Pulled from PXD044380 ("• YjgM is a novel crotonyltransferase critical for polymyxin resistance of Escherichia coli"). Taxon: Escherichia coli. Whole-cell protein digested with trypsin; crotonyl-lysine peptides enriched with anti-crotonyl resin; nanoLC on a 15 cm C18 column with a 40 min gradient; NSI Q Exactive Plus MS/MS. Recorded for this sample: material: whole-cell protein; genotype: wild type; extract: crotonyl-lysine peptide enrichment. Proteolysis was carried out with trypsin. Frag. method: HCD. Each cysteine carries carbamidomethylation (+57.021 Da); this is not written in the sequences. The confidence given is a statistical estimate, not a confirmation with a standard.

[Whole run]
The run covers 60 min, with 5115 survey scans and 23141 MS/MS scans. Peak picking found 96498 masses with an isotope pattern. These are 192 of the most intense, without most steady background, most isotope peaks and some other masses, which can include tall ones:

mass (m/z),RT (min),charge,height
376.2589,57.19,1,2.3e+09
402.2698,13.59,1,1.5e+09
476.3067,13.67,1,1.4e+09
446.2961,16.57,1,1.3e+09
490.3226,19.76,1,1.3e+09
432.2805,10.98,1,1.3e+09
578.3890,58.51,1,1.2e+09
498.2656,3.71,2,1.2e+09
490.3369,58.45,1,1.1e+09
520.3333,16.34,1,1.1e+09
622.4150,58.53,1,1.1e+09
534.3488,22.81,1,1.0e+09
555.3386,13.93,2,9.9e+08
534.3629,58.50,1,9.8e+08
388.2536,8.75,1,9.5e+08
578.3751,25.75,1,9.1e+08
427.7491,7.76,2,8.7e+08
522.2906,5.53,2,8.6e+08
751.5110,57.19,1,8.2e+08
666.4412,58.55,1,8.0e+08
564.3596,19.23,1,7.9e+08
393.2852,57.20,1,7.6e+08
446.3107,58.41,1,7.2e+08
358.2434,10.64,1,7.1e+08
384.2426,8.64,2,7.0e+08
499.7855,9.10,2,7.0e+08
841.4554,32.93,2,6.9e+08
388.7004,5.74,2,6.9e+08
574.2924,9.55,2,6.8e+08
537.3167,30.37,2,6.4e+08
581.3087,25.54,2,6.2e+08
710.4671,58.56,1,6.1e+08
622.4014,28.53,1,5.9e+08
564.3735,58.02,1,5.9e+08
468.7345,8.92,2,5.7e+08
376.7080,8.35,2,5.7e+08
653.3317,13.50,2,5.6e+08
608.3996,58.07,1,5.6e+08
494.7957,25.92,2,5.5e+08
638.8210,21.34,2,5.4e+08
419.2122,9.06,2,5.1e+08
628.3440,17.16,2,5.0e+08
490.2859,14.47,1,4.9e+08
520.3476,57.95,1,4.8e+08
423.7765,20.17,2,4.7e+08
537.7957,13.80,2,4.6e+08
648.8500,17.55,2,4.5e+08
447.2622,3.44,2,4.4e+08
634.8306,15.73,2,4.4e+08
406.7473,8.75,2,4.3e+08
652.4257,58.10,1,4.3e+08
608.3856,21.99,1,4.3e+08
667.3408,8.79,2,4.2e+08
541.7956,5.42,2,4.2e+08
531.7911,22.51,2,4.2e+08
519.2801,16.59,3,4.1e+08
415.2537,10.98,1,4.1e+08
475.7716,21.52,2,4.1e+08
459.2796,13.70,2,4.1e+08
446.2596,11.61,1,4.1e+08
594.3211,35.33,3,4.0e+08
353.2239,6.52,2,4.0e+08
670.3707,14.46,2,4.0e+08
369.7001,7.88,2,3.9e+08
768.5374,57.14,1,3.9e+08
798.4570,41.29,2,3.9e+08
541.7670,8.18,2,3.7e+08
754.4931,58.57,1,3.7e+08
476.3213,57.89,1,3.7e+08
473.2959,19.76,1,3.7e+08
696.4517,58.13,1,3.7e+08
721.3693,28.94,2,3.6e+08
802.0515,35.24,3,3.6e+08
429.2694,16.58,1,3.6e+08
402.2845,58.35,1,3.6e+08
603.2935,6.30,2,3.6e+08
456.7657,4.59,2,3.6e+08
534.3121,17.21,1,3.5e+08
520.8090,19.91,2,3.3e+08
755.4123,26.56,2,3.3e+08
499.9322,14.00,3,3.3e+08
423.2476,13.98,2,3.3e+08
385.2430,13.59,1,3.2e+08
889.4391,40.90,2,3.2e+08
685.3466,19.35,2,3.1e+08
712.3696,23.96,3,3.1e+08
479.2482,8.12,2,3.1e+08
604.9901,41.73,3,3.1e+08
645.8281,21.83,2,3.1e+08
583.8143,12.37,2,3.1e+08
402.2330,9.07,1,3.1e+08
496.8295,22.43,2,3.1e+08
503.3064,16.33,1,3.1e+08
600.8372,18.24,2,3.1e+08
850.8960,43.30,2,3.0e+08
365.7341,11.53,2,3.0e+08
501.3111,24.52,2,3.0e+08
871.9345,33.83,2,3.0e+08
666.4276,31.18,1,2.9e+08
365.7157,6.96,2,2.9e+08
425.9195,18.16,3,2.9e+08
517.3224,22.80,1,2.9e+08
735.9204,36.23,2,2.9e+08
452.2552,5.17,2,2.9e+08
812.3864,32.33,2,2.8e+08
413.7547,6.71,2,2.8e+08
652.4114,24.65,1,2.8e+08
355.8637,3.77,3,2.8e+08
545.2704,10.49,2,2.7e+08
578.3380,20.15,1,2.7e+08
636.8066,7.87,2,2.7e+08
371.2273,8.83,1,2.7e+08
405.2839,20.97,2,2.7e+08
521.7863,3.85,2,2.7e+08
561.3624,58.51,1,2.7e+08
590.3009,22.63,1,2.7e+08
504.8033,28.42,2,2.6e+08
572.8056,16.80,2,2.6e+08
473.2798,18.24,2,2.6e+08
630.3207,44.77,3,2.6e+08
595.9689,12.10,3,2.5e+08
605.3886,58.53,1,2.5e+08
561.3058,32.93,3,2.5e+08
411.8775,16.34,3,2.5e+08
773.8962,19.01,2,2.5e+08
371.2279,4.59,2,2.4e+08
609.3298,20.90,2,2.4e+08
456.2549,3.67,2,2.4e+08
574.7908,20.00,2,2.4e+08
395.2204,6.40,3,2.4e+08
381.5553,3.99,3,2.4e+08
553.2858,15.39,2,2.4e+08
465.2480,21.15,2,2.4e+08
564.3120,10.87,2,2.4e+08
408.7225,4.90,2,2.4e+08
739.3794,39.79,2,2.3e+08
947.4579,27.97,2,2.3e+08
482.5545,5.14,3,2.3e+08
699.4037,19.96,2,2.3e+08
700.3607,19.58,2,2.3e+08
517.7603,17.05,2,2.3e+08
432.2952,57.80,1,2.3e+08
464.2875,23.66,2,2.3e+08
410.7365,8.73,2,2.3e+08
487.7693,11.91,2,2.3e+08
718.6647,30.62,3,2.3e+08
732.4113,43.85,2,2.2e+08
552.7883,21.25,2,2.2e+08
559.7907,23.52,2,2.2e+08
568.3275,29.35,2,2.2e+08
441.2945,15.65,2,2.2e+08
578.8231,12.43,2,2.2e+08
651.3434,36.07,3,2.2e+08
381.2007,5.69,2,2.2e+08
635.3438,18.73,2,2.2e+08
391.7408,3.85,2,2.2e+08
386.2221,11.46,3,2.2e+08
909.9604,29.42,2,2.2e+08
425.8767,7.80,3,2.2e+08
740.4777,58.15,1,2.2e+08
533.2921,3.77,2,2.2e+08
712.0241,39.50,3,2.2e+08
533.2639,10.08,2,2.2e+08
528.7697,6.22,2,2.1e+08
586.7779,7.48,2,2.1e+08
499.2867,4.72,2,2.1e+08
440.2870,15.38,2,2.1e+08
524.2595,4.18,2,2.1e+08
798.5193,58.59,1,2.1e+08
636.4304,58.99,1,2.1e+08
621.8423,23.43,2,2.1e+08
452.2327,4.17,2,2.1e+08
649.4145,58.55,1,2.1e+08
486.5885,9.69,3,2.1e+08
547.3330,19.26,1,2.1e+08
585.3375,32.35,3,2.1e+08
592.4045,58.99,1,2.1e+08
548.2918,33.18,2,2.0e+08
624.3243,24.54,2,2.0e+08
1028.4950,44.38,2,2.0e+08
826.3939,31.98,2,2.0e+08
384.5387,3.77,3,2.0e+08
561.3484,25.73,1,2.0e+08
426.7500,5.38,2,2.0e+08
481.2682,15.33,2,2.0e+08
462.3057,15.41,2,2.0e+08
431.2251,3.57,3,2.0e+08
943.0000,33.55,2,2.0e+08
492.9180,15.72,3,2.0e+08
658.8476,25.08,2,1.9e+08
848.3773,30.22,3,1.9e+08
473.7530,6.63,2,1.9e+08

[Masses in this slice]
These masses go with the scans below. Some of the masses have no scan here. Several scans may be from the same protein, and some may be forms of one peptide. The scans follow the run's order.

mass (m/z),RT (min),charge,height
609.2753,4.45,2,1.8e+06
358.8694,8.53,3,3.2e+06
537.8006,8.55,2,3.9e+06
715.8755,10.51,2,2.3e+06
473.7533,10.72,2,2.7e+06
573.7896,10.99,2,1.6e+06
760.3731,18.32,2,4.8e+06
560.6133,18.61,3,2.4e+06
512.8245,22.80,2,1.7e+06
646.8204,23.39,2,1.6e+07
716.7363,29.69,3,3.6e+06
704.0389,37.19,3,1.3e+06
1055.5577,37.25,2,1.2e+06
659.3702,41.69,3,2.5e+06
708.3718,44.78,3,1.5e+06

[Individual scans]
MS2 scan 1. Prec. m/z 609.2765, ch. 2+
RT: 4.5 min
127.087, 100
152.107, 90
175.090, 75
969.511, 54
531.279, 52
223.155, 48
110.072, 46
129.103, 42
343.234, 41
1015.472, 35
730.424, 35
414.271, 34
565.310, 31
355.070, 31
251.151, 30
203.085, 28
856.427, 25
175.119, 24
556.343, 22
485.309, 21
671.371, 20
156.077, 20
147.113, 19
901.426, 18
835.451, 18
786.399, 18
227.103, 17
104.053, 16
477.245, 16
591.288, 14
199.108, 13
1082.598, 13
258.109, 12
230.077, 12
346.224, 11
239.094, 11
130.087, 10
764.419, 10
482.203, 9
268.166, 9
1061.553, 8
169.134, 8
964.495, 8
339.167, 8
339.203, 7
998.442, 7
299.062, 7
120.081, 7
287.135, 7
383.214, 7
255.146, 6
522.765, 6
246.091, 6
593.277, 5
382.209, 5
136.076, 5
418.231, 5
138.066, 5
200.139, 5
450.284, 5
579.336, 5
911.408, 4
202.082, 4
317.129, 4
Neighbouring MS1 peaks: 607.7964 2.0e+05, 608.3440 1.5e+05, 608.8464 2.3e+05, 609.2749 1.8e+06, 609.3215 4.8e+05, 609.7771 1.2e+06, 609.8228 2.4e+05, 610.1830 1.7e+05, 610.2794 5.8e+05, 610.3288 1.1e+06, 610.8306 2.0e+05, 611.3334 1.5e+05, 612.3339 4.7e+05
Assignment: AMNDDDAAAK[Crotonyl]K (99%)
Fragment assignments: y1 at 147.11, y2 at 343.23, y3 at 414.27, y4 at 485.31, y5 at 556.34, y6 at 671.37, y7 at 786.40, y8 at 901.43, y9 at 1015.47, b2 at 203.09, b3 at 317.13, y1-H2O at 129.10, y1-NH3 at 130.09, y9-NH3 at 998.44, a2 at 175.09, internal DAA at 258.11, internal AAK[Crotonyl] at 339.20, M immonium at 104.05

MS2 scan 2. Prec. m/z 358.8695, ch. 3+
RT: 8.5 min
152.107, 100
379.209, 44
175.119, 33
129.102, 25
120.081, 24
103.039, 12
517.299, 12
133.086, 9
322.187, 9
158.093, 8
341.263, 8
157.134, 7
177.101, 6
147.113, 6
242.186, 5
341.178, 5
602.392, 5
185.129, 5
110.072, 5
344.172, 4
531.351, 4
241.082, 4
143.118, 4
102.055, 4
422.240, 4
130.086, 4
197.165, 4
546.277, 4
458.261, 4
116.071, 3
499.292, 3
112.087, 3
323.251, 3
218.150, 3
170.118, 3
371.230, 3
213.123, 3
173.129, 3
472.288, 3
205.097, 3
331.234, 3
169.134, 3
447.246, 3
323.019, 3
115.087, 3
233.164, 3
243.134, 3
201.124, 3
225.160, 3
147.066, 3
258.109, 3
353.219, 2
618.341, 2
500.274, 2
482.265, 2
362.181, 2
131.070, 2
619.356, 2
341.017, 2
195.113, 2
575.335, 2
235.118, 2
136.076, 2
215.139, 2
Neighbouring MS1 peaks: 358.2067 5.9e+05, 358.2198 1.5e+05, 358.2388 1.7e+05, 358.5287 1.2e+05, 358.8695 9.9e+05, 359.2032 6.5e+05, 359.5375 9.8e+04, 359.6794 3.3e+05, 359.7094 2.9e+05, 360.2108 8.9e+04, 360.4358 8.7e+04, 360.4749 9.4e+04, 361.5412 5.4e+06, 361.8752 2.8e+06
Assignment: KLEEK[Crotonyl]GFR (99%)
Fragment assignments: y1 at 175.12, y2 at 322.19, y3 at 379.21, y4 at 575.34, b2 at 242.19, b3 at 371.23, b4 at 500.27, y1-NH3 at 158.09, y3-NH3 at 362.18, b2-NH3 at 225.16, b3-H2O at 353.22, b4-H2O at 482.27, E immonium at 102.06, R-NH3 immonium at 112.09, F immonium at 120.08

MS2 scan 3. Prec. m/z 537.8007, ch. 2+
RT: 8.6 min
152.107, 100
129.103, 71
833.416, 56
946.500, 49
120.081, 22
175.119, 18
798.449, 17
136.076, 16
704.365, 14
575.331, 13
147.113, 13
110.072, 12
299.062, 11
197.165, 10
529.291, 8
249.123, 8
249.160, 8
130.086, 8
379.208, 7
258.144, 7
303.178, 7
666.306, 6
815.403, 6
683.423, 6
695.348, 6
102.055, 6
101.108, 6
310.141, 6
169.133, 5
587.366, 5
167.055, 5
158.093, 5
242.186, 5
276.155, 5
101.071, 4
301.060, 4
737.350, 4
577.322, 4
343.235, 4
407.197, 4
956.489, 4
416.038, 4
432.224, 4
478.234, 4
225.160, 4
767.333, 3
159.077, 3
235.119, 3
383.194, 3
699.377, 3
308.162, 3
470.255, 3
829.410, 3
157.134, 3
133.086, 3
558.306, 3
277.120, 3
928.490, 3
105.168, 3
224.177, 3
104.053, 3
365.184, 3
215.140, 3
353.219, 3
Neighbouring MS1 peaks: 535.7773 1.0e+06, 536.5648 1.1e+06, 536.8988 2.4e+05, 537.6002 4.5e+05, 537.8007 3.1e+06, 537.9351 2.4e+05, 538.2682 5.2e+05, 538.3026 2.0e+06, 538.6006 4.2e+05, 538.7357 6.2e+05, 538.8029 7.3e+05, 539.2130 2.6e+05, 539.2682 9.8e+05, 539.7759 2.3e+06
Same neutral mass as scan 2, in a different charge state and at about the same time. Shared peaks include scan 2's b2, y1, y3 and y4.
Assignment: KLEEK[Crotonyl]GFR (99%)
Fragment assignments: y1 at 175.12, y3 at 379.21, y4 at 575.33, y6 at 833.42, y7 at 946.50, b2 at 242.19, y1-NH3 at 158.09, y4-NH3 at 558.31, y6-H2O at 815.40, y7-H2O at 928.49, b2-H2O at 224.18, b2-NH3 at 225.16, b3-H2O at 353.22, a1 at 101.11, a3 at 343.24, precursor-NH3²⁺ at 529.29, internal EK[Crotonyl]G-H2O at 365.18, internal EK[Crotonyl]G at 383.19, E immonium at 102.06, F immonium at 120.08

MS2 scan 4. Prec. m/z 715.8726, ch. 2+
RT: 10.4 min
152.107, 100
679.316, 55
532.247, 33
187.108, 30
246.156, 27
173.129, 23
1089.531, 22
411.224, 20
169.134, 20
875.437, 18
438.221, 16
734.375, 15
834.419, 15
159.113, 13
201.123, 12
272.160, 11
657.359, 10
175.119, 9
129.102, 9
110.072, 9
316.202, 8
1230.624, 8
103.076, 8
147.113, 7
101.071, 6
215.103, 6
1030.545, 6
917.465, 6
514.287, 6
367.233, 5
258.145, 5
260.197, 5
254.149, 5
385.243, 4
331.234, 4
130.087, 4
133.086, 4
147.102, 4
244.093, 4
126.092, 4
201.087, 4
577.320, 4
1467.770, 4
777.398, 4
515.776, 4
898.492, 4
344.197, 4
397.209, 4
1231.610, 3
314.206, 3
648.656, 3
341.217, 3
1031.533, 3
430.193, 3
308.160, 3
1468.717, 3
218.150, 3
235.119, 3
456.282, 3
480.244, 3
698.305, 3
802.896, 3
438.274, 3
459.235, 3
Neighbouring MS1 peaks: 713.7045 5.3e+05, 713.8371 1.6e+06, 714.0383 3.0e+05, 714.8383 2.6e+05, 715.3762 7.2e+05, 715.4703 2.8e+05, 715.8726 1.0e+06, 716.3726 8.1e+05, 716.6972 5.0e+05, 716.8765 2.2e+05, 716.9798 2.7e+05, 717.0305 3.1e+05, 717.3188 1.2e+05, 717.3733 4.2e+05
Assignment: TVAEK[Crotonyl]GAESTELK (90%)
Fragment assignments: y1 at 147.11, y2 at 260.20, y5 at 577.32, y7 at 777.40, y8 at 834.42, y9 at 1030.55, y9²⁺ at 515.78, y11 at 1230.62, b2 at 201.12, b3 at 272.16, y1-H2O at 129.10, y1-NH3 at 130.09, b3-H2O at 254.15, a2 at 173.13

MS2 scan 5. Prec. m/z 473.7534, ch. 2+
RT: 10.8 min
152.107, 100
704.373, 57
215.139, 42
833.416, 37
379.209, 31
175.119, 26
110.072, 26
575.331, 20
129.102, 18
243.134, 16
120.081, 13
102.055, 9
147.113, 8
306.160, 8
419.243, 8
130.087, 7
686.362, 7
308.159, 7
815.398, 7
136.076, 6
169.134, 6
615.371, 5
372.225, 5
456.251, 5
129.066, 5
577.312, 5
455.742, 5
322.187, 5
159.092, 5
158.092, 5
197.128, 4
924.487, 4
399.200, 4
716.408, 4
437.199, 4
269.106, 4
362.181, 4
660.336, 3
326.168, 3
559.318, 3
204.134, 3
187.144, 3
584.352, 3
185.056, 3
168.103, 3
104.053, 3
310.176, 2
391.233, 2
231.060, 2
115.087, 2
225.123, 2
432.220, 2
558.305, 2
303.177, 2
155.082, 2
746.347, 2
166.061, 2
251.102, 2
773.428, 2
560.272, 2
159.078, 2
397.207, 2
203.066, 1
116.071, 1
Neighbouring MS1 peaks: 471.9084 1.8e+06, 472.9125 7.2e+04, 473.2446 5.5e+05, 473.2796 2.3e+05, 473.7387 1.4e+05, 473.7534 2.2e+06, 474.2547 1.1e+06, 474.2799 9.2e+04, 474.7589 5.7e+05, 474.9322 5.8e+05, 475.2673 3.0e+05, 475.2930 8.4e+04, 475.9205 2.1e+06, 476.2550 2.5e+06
Compared with scan 2, this peptide measures about 128.09 Da lighter. The peaks in common include that scan's y1, y2, y3 and y4. Moved by the same mass: scan 2's b3 to 243.13 (b2 here).
Assignment: LEEK[Crotonyl]GFR (99%)
Fragment assignments: y1 at 175.12, y2 at 322.19, y3 at 379.21, y4 at 575.33, y5 at 704.37, y6 at 833.42, b2 at 243.13, y1-NH3 at 158.09, y3-NH3 at 362.18, y4-NH3 at 558.31, y5-H2O at 686.36, y6-H2O at 815.40, b2-H2O at 225.12, a2 at 215.14, E immonium at 102.06, F immonium at 120.08

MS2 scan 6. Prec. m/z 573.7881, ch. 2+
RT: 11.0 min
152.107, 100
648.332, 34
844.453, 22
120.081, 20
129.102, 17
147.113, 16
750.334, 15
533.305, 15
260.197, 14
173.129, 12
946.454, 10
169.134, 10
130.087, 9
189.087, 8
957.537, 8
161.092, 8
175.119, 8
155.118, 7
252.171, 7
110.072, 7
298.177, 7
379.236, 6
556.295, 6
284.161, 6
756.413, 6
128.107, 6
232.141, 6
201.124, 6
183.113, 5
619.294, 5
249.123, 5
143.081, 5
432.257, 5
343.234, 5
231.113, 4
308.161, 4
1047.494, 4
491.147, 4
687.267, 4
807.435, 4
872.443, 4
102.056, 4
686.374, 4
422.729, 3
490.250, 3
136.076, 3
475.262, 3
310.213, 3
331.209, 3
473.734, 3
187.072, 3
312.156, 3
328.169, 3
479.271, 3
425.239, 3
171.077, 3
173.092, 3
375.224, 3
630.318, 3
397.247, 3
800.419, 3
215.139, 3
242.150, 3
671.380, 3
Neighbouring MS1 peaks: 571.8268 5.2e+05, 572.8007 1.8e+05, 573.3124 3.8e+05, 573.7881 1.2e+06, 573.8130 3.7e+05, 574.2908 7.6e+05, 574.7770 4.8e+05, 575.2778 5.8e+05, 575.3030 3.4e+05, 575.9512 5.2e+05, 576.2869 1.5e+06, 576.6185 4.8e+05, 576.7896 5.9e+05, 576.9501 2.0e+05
Assignment: VTK[Crotonyl]MEDDIK (99%)
Fragment assignments: y1 at 147.11, y2 at 260.20, y3 at 375.22, y4 at 490.25, y5 at 619.29, y6 at 750.33, y7 at 946.45, y7²⁺ at 473.73, y8 at 1047.49, b2 at 201.12, b3 at 397.25, y1-H2O at 129.10, y1-NH3 at 130.09, b2-H2O at 183.11, b3-H2O at 379.24, a2 at 173.13, internal MEDD at 491.15, E immonium at 102.06

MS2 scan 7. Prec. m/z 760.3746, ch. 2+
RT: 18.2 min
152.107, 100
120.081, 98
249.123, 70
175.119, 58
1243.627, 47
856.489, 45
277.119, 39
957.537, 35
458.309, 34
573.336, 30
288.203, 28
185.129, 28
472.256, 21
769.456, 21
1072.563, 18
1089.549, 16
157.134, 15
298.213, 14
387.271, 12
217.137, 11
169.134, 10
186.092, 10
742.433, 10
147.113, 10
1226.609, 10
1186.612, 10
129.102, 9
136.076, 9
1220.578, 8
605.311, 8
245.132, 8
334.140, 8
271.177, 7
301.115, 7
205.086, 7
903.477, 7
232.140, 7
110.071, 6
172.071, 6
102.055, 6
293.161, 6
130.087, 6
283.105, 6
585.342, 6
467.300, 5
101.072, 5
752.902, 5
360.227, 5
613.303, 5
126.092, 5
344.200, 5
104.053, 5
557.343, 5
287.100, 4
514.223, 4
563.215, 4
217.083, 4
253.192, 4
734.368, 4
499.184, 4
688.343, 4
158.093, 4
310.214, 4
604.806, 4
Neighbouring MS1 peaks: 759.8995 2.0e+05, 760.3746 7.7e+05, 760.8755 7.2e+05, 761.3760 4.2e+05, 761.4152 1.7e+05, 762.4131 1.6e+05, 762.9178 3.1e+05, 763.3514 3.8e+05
Assignment: FEGNDTSK[Crotonyl]DAVLR (99%)
Fragment assignments: y1 at 175.12, y2 at 288.20, y3 at 387.27, y4 at 458.31, y5 at 573.34, y6 at 769.46, y7 at 856.49, y8 at 957.54, y9 at 1072.56, y10 at 1186.61, y11 at 1243.63, b2 at 277.12, b3 at 334.14, b5 at 563.22, y1-NH3 at 158.09, y2-NH3 at 271.18, y11-NH3 at 1226.61, a2 at 249.12, internal GN at 172.07, internal DT at 217.08, internal EGN-H2O at 283.11, internal GND at 287.10, internal EGN at 301.12, E immonium at 102.06, F immonium at 120.08

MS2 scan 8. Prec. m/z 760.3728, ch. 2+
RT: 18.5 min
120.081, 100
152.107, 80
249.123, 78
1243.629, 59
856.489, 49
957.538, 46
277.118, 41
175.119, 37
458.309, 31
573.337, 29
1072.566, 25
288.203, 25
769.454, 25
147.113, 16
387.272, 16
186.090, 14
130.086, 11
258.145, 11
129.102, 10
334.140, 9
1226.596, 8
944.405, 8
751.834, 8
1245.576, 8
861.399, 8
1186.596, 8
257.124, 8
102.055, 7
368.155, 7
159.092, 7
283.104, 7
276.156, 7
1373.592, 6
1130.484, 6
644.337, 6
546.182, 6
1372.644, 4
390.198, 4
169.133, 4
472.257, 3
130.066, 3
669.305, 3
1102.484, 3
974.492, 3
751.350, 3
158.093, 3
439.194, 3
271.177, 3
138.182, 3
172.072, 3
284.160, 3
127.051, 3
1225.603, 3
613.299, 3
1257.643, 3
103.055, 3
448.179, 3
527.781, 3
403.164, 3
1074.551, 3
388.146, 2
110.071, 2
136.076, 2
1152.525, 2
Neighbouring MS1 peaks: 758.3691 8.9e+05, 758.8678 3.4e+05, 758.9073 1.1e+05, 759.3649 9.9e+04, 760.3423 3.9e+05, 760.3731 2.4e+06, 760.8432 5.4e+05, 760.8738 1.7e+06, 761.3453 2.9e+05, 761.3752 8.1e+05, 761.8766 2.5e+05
The same precursor as scan 7 and at about the same time. Recurring here: that scan's y3, y4, y5, y6, y7, y8, y9 and y11.
Assignment: FEGNDTSK[Crotonyl]DAVLR (99%)
Fragment assignments: y1 at 175.12, y2 at 288.20, y3 at 387.27, y4 at 458.31, y5 at 573.34, y6 at 769.45, y7 at 856.49, y8 at 957.54, y9 at 1072.57, y11 at 1243.63, b2 at 277.12, b3 at 334.14, b4 at 448.18, y1-NH3 at 158.09, y2-NH3 at 271.18, y9-H2O²⁺ at 527.78, y11-NH3 at 1226.60, b5-NH3 at 546.18, a2 at 249.12, internal GN at 172.07, internal SK[Crotonyl] at 284.16, internal GNDT at 388.15, E immonium at 102.06, F immonium at 120.08

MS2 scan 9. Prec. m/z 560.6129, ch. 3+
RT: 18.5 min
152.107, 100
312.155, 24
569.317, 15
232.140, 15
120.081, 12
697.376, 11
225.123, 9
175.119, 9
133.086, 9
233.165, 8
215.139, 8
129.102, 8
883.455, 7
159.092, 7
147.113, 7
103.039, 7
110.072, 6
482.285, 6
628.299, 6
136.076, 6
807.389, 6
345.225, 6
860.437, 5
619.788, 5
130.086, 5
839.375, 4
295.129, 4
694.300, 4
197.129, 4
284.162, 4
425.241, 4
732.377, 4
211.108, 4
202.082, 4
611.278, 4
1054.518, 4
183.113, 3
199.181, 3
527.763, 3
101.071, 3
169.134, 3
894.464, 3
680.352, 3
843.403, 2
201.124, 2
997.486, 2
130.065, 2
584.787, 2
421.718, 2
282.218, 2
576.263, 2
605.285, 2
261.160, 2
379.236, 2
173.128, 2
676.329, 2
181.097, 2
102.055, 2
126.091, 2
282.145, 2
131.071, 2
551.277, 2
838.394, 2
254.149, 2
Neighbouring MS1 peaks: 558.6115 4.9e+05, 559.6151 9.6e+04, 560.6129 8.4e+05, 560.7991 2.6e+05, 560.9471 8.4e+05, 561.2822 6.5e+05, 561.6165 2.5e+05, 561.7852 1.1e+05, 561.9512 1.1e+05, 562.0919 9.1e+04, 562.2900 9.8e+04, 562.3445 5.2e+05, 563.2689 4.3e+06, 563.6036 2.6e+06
Assignment: DK[Crotonyl]ISNGNWQSHIGR (99%)
Fragment assignments: y1 at 175.12, y2 at 232.14, y3 at 345.23, y4 at 482.29, y5 at 569.32, y6 at 697.38, y7 at 883.46, y9 at 1054.52, y9²⁺ at 527.76, y10²⁺ at 584.79, y11²⁺ at 628.30, b2 at 312.16, b3 at 425.24, y6-NH3 at 680.35, y11-NH3²⁺ at 619.79, y12-NH3²⁺ at 676.33, b2-NH3 at 295.13, a2 at 284.16, Q immonium at 101.07, H immonium at 110.07, W immonium at 159.09

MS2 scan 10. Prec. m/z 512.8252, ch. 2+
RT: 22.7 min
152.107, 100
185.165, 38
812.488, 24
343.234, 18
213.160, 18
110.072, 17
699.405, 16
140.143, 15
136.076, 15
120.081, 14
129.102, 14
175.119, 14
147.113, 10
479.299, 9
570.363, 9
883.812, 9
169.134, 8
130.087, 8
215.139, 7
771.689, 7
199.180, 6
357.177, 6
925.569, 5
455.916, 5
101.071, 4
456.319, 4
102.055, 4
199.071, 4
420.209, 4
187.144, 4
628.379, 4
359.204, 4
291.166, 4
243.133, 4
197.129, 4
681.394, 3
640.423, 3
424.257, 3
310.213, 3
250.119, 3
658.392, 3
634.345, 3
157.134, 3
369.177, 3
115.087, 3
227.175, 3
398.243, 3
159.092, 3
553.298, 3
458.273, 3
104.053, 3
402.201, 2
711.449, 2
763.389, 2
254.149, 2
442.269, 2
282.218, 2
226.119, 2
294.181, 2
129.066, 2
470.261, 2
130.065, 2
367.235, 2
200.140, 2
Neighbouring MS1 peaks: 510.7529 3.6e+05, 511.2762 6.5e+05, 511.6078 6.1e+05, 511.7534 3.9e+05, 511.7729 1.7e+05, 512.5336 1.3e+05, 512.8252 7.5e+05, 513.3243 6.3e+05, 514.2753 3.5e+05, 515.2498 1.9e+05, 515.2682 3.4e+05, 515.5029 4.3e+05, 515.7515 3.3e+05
Assignment: VLIENLK[Crotonyl]K (99%)
Fragment assignments: y1 at 147.11, y2 at 343.23, y3 at 456.32, y4 at 570.36, y5 at 699.41, y6 at 812.49, y7 at 925.57, b2 at 213.16, y1-H2O at 129.10, y1-NH3 at 130.09, y5-H2O at 681.39, a2 at 185.17, internal IEN at 357.18, internal NLK[Crotonyl] at 424.26, internal LIEN at 470.26, internal ENLK[Crotonyl] at 553.30, E immonium at 102.06

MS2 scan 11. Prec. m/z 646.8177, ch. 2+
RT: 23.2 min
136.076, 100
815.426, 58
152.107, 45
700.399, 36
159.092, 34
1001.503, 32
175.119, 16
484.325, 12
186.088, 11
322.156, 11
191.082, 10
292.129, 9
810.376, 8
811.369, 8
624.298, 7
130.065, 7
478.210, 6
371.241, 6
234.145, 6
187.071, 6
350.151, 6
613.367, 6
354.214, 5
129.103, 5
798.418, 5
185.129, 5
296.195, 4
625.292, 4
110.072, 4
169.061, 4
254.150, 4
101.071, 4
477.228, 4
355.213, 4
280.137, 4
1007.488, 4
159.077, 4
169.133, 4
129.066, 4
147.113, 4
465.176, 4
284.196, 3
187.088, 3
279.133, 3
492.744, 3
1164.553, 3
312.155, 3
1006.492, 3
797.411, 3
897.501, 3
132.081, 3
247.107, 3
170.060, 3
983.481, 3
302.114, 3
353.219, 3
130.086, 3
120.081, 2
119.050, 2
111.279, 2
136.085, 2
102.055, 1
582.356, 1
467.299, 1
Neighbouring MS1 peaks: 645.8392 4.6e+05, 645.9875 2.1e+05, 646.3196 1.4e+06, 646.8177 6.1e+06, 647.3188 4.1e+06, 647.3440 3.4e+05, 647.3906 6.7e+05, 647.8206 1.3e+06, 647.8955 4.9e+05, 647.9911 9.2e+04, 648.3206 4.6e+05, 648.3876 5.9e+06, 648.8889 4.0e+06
Assignment: GAYWDSEIK[Crotonyl]R (99%)
Fragment assignments: y1 at 175.12, y2 at 371.24, y3 at 484.33, y4 at 613.37, y5 at 700.40, y6 at 815.43, y7 at 1001.50, b2 at 129.07, b3 at 292.13, b4 at 478.21, y2-NH3 at 354.21, y3-NH3 at 467.30, y6-H2O at 797.41, y7-NH3²⁺ at 492.74, a2 at 101.07, internal WD at 302.11, internal YW-CO at 322.16, internal YW at 350.15, internal YWD at 465.18, E immonium at 102.06, Y immonium at 136.08, W immonium at 159.09

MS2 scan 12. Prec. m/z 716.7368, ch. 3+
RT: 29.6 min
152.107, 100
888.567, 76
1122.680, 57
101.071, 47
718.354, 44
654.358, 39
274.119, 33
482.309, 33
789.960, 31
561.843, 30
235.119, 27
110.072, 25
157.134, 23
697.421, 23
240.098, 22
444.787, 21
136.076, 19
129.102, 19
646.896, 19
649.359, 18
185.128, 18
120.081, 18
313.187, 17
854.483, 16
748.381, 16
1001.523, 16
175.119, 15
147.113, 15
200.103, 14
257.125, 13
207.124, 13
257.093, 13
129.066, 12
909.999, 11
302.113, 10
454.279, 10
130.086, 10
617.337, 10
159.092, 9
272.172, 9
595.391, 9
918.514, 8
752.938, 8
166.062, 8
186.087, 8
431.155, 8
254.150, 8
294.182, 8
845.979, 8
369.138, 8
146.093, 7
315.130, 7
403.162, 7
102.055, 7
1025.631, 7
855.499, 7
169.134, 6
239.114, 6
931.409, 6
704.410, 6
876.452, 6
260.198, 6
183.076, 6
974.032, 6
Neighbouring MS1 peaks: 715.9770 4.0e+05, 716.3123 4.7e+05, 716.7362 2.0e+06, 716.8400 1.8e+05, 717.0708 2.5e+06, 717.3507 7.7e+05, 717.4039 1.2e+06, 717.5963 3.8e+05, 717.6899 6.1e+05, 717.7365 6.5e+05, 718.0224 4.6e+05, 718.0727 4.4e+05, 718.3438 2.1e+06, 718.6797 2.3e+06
Assignment: LAQQEGQTGLPHPK[Crotonyl]IPLPR (99%)
Fragment assignments: y1 at 175.12, y2 at 272.17, y4 at 482.31, y5 at 595.39, y7 at 888.57, y7²⁺ at 444.79, y8 at 1025.63, y9 at 1122.68, y9²⁺ at 561.84, y11²⁺ at 646.90, y12²⁺ at 697.42, y14²⁺ at 789.96, y15²⁺ at 854.48, y16²⁺ at 918.51, b2 at 185.13, b3 at 313.19, y13-NH3²⁺ at 752.94, y16-NH3²⁺ at 910.00, y17-NH3²⁺ at 974.03, a2 at 157.13, internal GQ at 186.09, internal AQ at 200.10, internal PH-CO at 207.12, internal PH at 235.12, internal QQ at 257.13, internal PK[Crotonyl] at 294.18, internal QEG at 315.13, Q immonium at 101.07, E immonium at 102.06, H immonium at 110.07

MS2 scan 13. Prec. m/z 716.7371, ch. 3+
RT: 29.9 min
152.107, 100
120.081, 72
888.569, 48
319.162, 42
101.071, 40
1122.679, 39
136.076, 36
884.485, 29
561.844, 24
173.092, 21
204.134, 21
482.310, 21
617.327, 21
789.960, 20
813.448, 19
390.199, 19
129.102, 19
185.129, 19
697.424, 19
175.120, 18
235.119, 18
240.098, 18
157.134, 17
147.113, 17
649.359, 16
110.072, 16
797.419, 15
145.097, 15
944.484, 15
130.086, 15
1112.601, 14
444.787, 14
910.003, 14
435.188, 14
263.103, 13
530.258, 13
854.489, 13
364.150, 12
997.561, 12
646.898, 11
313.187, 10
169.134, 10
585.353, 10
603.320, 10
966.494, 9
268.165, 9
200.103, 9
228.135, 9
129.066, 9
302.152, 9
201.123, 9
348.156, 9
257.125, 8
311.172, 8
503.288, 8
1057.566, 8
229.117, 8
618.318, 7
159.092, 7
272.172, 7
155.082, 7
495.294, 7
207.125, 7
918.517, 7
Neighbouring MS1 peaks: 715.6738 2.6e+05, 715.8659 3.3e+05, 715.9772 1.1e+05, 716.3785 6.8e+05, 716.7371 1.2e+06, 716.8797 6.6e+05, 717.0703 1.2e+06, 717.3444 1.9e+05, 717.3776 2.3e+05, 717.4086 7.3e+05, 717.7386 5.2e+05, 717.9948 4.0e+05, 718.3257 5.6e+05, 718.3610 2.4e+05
The same precursor as scan 12 and at about the same time. Recurring here: scan 12's y7²⁺, y9, y9²⁺, y11²⁺, y12²⁺, y14²⁺, y15²⁺ and y16²⁺.
Assignment: LAQQEGQTGLPHPK[Crotonyl]IPLPR (99%)
Fragment assignments: y1 at 175.12, y2 at 272.17, y4 at 482.31, y7 at 888.57, y7²⁺ at 444.79, y9 at 1122.68, y9²⁺ at 561.84, y11²⁺ at 646.90, y12²⁺ at 697.42, y14²⁺ at 789.96, y15²⁺ at 854.49, y16²⁺ at 918.52, b2 at 185.13, b3 at 313.19, y16-NH3²⁺ at 910.00, a2 at 157.13, internal GLP at 268.17, Q immonium at 101.07, H immonium at 110.07

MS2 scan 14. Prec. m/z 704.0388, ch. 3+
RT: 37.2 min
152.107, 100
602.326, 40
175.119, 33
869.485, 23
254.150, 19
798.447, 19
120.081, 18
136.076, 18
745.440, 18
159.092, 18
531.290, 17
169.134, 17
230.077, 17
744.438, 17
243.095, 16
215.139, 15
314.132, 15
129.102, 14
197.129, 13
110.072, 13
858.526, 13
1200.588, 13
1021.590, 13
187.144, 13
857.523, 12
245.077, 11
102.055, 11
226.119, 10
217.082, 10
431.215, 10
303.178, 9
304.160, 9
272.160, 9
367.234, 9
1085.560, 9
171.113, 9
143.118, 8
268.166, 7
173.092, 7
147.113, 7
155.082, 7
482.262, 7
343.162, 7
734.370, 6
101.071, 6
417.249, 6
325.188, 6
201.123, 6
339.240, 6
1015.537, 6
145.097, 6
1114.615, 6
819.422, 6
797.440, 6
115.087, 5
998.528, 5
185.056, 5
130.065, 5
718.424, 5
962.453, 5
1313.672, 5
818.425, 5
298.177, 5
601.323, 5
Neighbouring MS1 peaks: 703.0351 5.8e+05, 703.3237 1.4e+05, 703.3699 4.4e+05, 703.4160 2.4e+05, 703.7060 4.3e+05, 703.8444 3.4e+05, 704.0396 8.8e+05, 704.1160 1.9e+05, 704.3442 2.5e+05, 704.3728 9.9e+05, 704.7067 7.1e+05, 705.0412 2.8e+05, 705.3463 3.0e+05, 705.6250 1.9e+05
Assignment: LTTDIGPVIDSEAK[Crotonyl]ANIER (99%)
Fragment assignments: y1 at 175.12, y2 at 304.16, y3 at 417.25, y4 at 531.29, y5 at 602.33, y6 at 798.45, y7 at 869.49, y8 at 998.53, y9 at 1085.56, y10 at 1200.59, y11 at 1313.67, b2 at 215.14, b4 at 431.22, b6 at 601.32, b8 at 797.44, b2-H2O at 197.13, b3-H2O at 298.18, a2 at 187.14, internal GPV at 254.15, internal IGP at 268.17, internal IGPV at 367.23, E immonium at 102.06

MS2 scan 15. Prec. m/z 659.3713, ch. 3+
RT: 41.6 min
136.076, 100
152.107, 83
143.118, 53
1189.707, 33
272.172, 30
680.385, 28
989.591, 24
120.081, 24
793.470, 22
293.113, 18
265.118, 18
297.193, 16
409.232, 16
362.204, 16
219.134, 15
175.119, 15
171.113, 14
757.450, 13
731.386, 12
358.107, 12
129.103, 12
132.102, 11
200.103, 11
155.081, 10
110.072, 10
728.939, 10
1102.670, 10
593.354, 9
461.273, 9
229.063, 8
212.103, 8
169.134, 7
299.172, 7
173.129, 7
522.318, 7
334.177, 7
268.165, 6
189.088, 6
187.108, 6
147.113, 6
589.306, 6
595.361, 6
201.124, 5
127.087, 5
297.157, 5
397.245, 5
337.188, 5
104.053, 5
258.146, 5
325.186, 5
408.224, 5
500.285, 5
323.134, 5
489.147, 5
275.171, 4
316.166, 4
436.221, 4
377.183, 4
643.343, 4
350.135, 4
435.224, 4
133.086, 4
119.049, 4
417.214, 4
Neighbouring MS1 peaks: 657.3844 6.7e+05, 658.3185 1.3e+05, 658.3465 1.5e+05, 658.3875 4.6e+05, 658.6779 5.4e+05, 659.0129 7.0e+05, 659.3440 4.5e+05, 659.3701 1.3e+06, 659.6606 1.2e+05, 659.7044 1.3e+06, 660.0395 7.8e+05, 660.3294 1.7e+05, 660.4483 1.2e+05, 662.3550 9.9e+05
Assignment: GIYEGPGISIK[Crotonyl]LSALHPR (99%)
Fragment assignments: y1 at 175.12, y2 at 272.17, y3 at 409.23, y4 at 522.32, y5 at 593.35, y6 at 680.39, y7 at 793.47, y8 at 989.59, y9 at 1102.67, y10 at 1189.71, y10²⁺ at 595.36, y13²⁺ at 728.94, y14²⁺ at 757.45, b2 at 171.11, b3 at 334.18, b3-H2O at 316.17, a2 at 143.12, internal GP-CO at 127.09, internal GP at 155.08, internal IS-CO at 173.13, internal IS at 201.12, internal GPG at 212.10, internal GIS at 258.15, internal YE-CO at 265.12, internal PGI at 268.17, internal YE at 293.11, internal GPGI at 325.19, internal YEG at 350.14, internal SIK[Crotonyl] at 397.25, H immonium at 110.07, Y immonium at 136.08

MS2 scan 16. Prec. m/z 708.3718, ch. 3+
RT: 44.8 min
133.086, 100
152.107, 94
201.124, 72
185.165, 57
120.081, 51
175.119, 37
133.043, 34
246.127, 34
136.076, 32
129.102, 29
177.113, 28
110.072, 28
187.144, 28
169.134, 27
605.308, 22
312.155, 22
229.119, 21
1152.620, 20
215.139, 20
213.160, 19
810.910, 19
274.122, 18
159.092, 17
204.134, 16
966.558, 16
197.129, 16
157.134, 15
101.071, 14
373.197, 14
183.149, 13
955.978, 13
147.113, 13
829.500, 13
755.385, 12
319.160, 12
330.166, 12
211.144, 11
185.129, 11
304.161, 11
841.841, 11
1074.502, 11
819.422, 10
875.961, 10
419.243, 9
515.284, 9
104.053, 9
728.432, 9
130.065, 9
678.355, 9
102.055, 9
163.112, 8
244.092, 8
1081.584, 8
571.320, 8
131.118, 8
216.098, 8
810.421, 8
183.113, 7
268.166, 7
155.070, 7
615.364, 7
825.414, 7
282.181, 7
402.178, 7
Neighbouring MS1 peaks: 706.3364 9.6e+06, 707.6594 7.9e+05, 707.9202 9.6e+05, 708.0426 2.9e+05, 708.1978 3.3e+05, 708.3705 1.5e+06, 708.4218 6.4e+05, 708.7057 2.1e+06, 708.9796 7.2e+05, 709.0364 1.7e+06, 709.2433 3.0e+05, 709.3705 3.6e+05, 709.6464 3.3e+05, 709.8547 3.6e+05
Assignment: VLCLQDEIADHTLK[Crotonyl]MLR (99%)
Fragment assignments: y1 at 175.12, y3 at 419.24, y4 at 615.36, y6 at 829.50, y7 at 966.56, y8 at 1081.58, y9 at 1152.62, y12²⁺ at 755.39, y13²⁺ at 819.42, y14²⁺ at 875.96, y15²⁺ at 955.98, b2 at 213.16, y13-H2O²⁺ at 810.42, y13-NH3²⁺ at 810.91, a2 at 185.17, internal CLQ at 402.18, Q immonium at 101.07, E immonium at 102.06, M immonium at 104.05, H immonium at 110.07, C(cam) immonium at 133.04

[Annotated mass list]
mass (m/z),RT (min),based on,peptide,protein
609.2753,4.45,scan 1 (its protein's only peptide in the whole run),AMNDDDAAAK[Crotonyl]K,tatE (rests on one peptide)
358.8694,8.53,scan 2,KLEEK[Crotonyl]GFR,putA
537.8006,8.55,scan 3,KLEEK[Crotonyl]GFR,putA
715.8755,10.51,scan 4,TVAEK[Crotonyl]GAESTELK,uxuB
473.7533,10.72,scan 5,LEEK[Crotonyl]GFR,putA (or a close relative)
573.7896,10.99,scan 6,VTK[Crotonyl]MEDDIK,bamA
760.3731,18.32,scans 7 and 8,FEGNDTSK[Crotonyl]DAVLR,bamA
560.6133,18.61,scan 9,DK[Crotonyl]ISNGNWQSHIGR,putA
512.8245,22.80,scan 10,VLIENLK[Crotonyl]K,uxuB
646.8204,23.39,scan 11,GAYWDSEIK[Crotonyl]R,putA
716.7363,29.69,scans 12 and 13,LAQQEGQTGLPHPK[Crotonyl]IPLPR,putA
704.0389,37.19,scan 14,LTTDIGPVIDSEAK[Crotonyl]ANIER,putA
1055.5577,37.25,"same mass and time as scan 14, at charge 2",LTTDIGPVIDSEAK[Crotonyl]ANIER,putA
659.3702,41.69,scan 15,GIYEGPGISIK[Crotonyl]LSALHPR,putA
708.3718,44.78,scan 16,VLCLQDEIADHTLK[Crotonyl]MLR,putA

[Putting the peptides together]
- Scans 2, 3, 5, 9, 11, 12, 13, 14, 15 and 16: 8 peptides of Bifunctional protein PutA (putA, P09546). These scans cover residues 187-200, 274-281, 319-336, 435-444, 591-609, 922-938 and 952-970 of its 1320 residues. 1 of the peptides could also come from a close relative.
- Scans 4 and 10: 2 peptides of D-mannonate oxidoreductase (uxuB, P39160). These scans cover residues 67-74 and 80-92 of its 486 residues.
- Scans 6, 7 and 8: 2 peptides of Outer membrane protein assembly factor BamA (bamA, P0A942). These scans cover residues 301-309 and 354-366 of its 810 residues.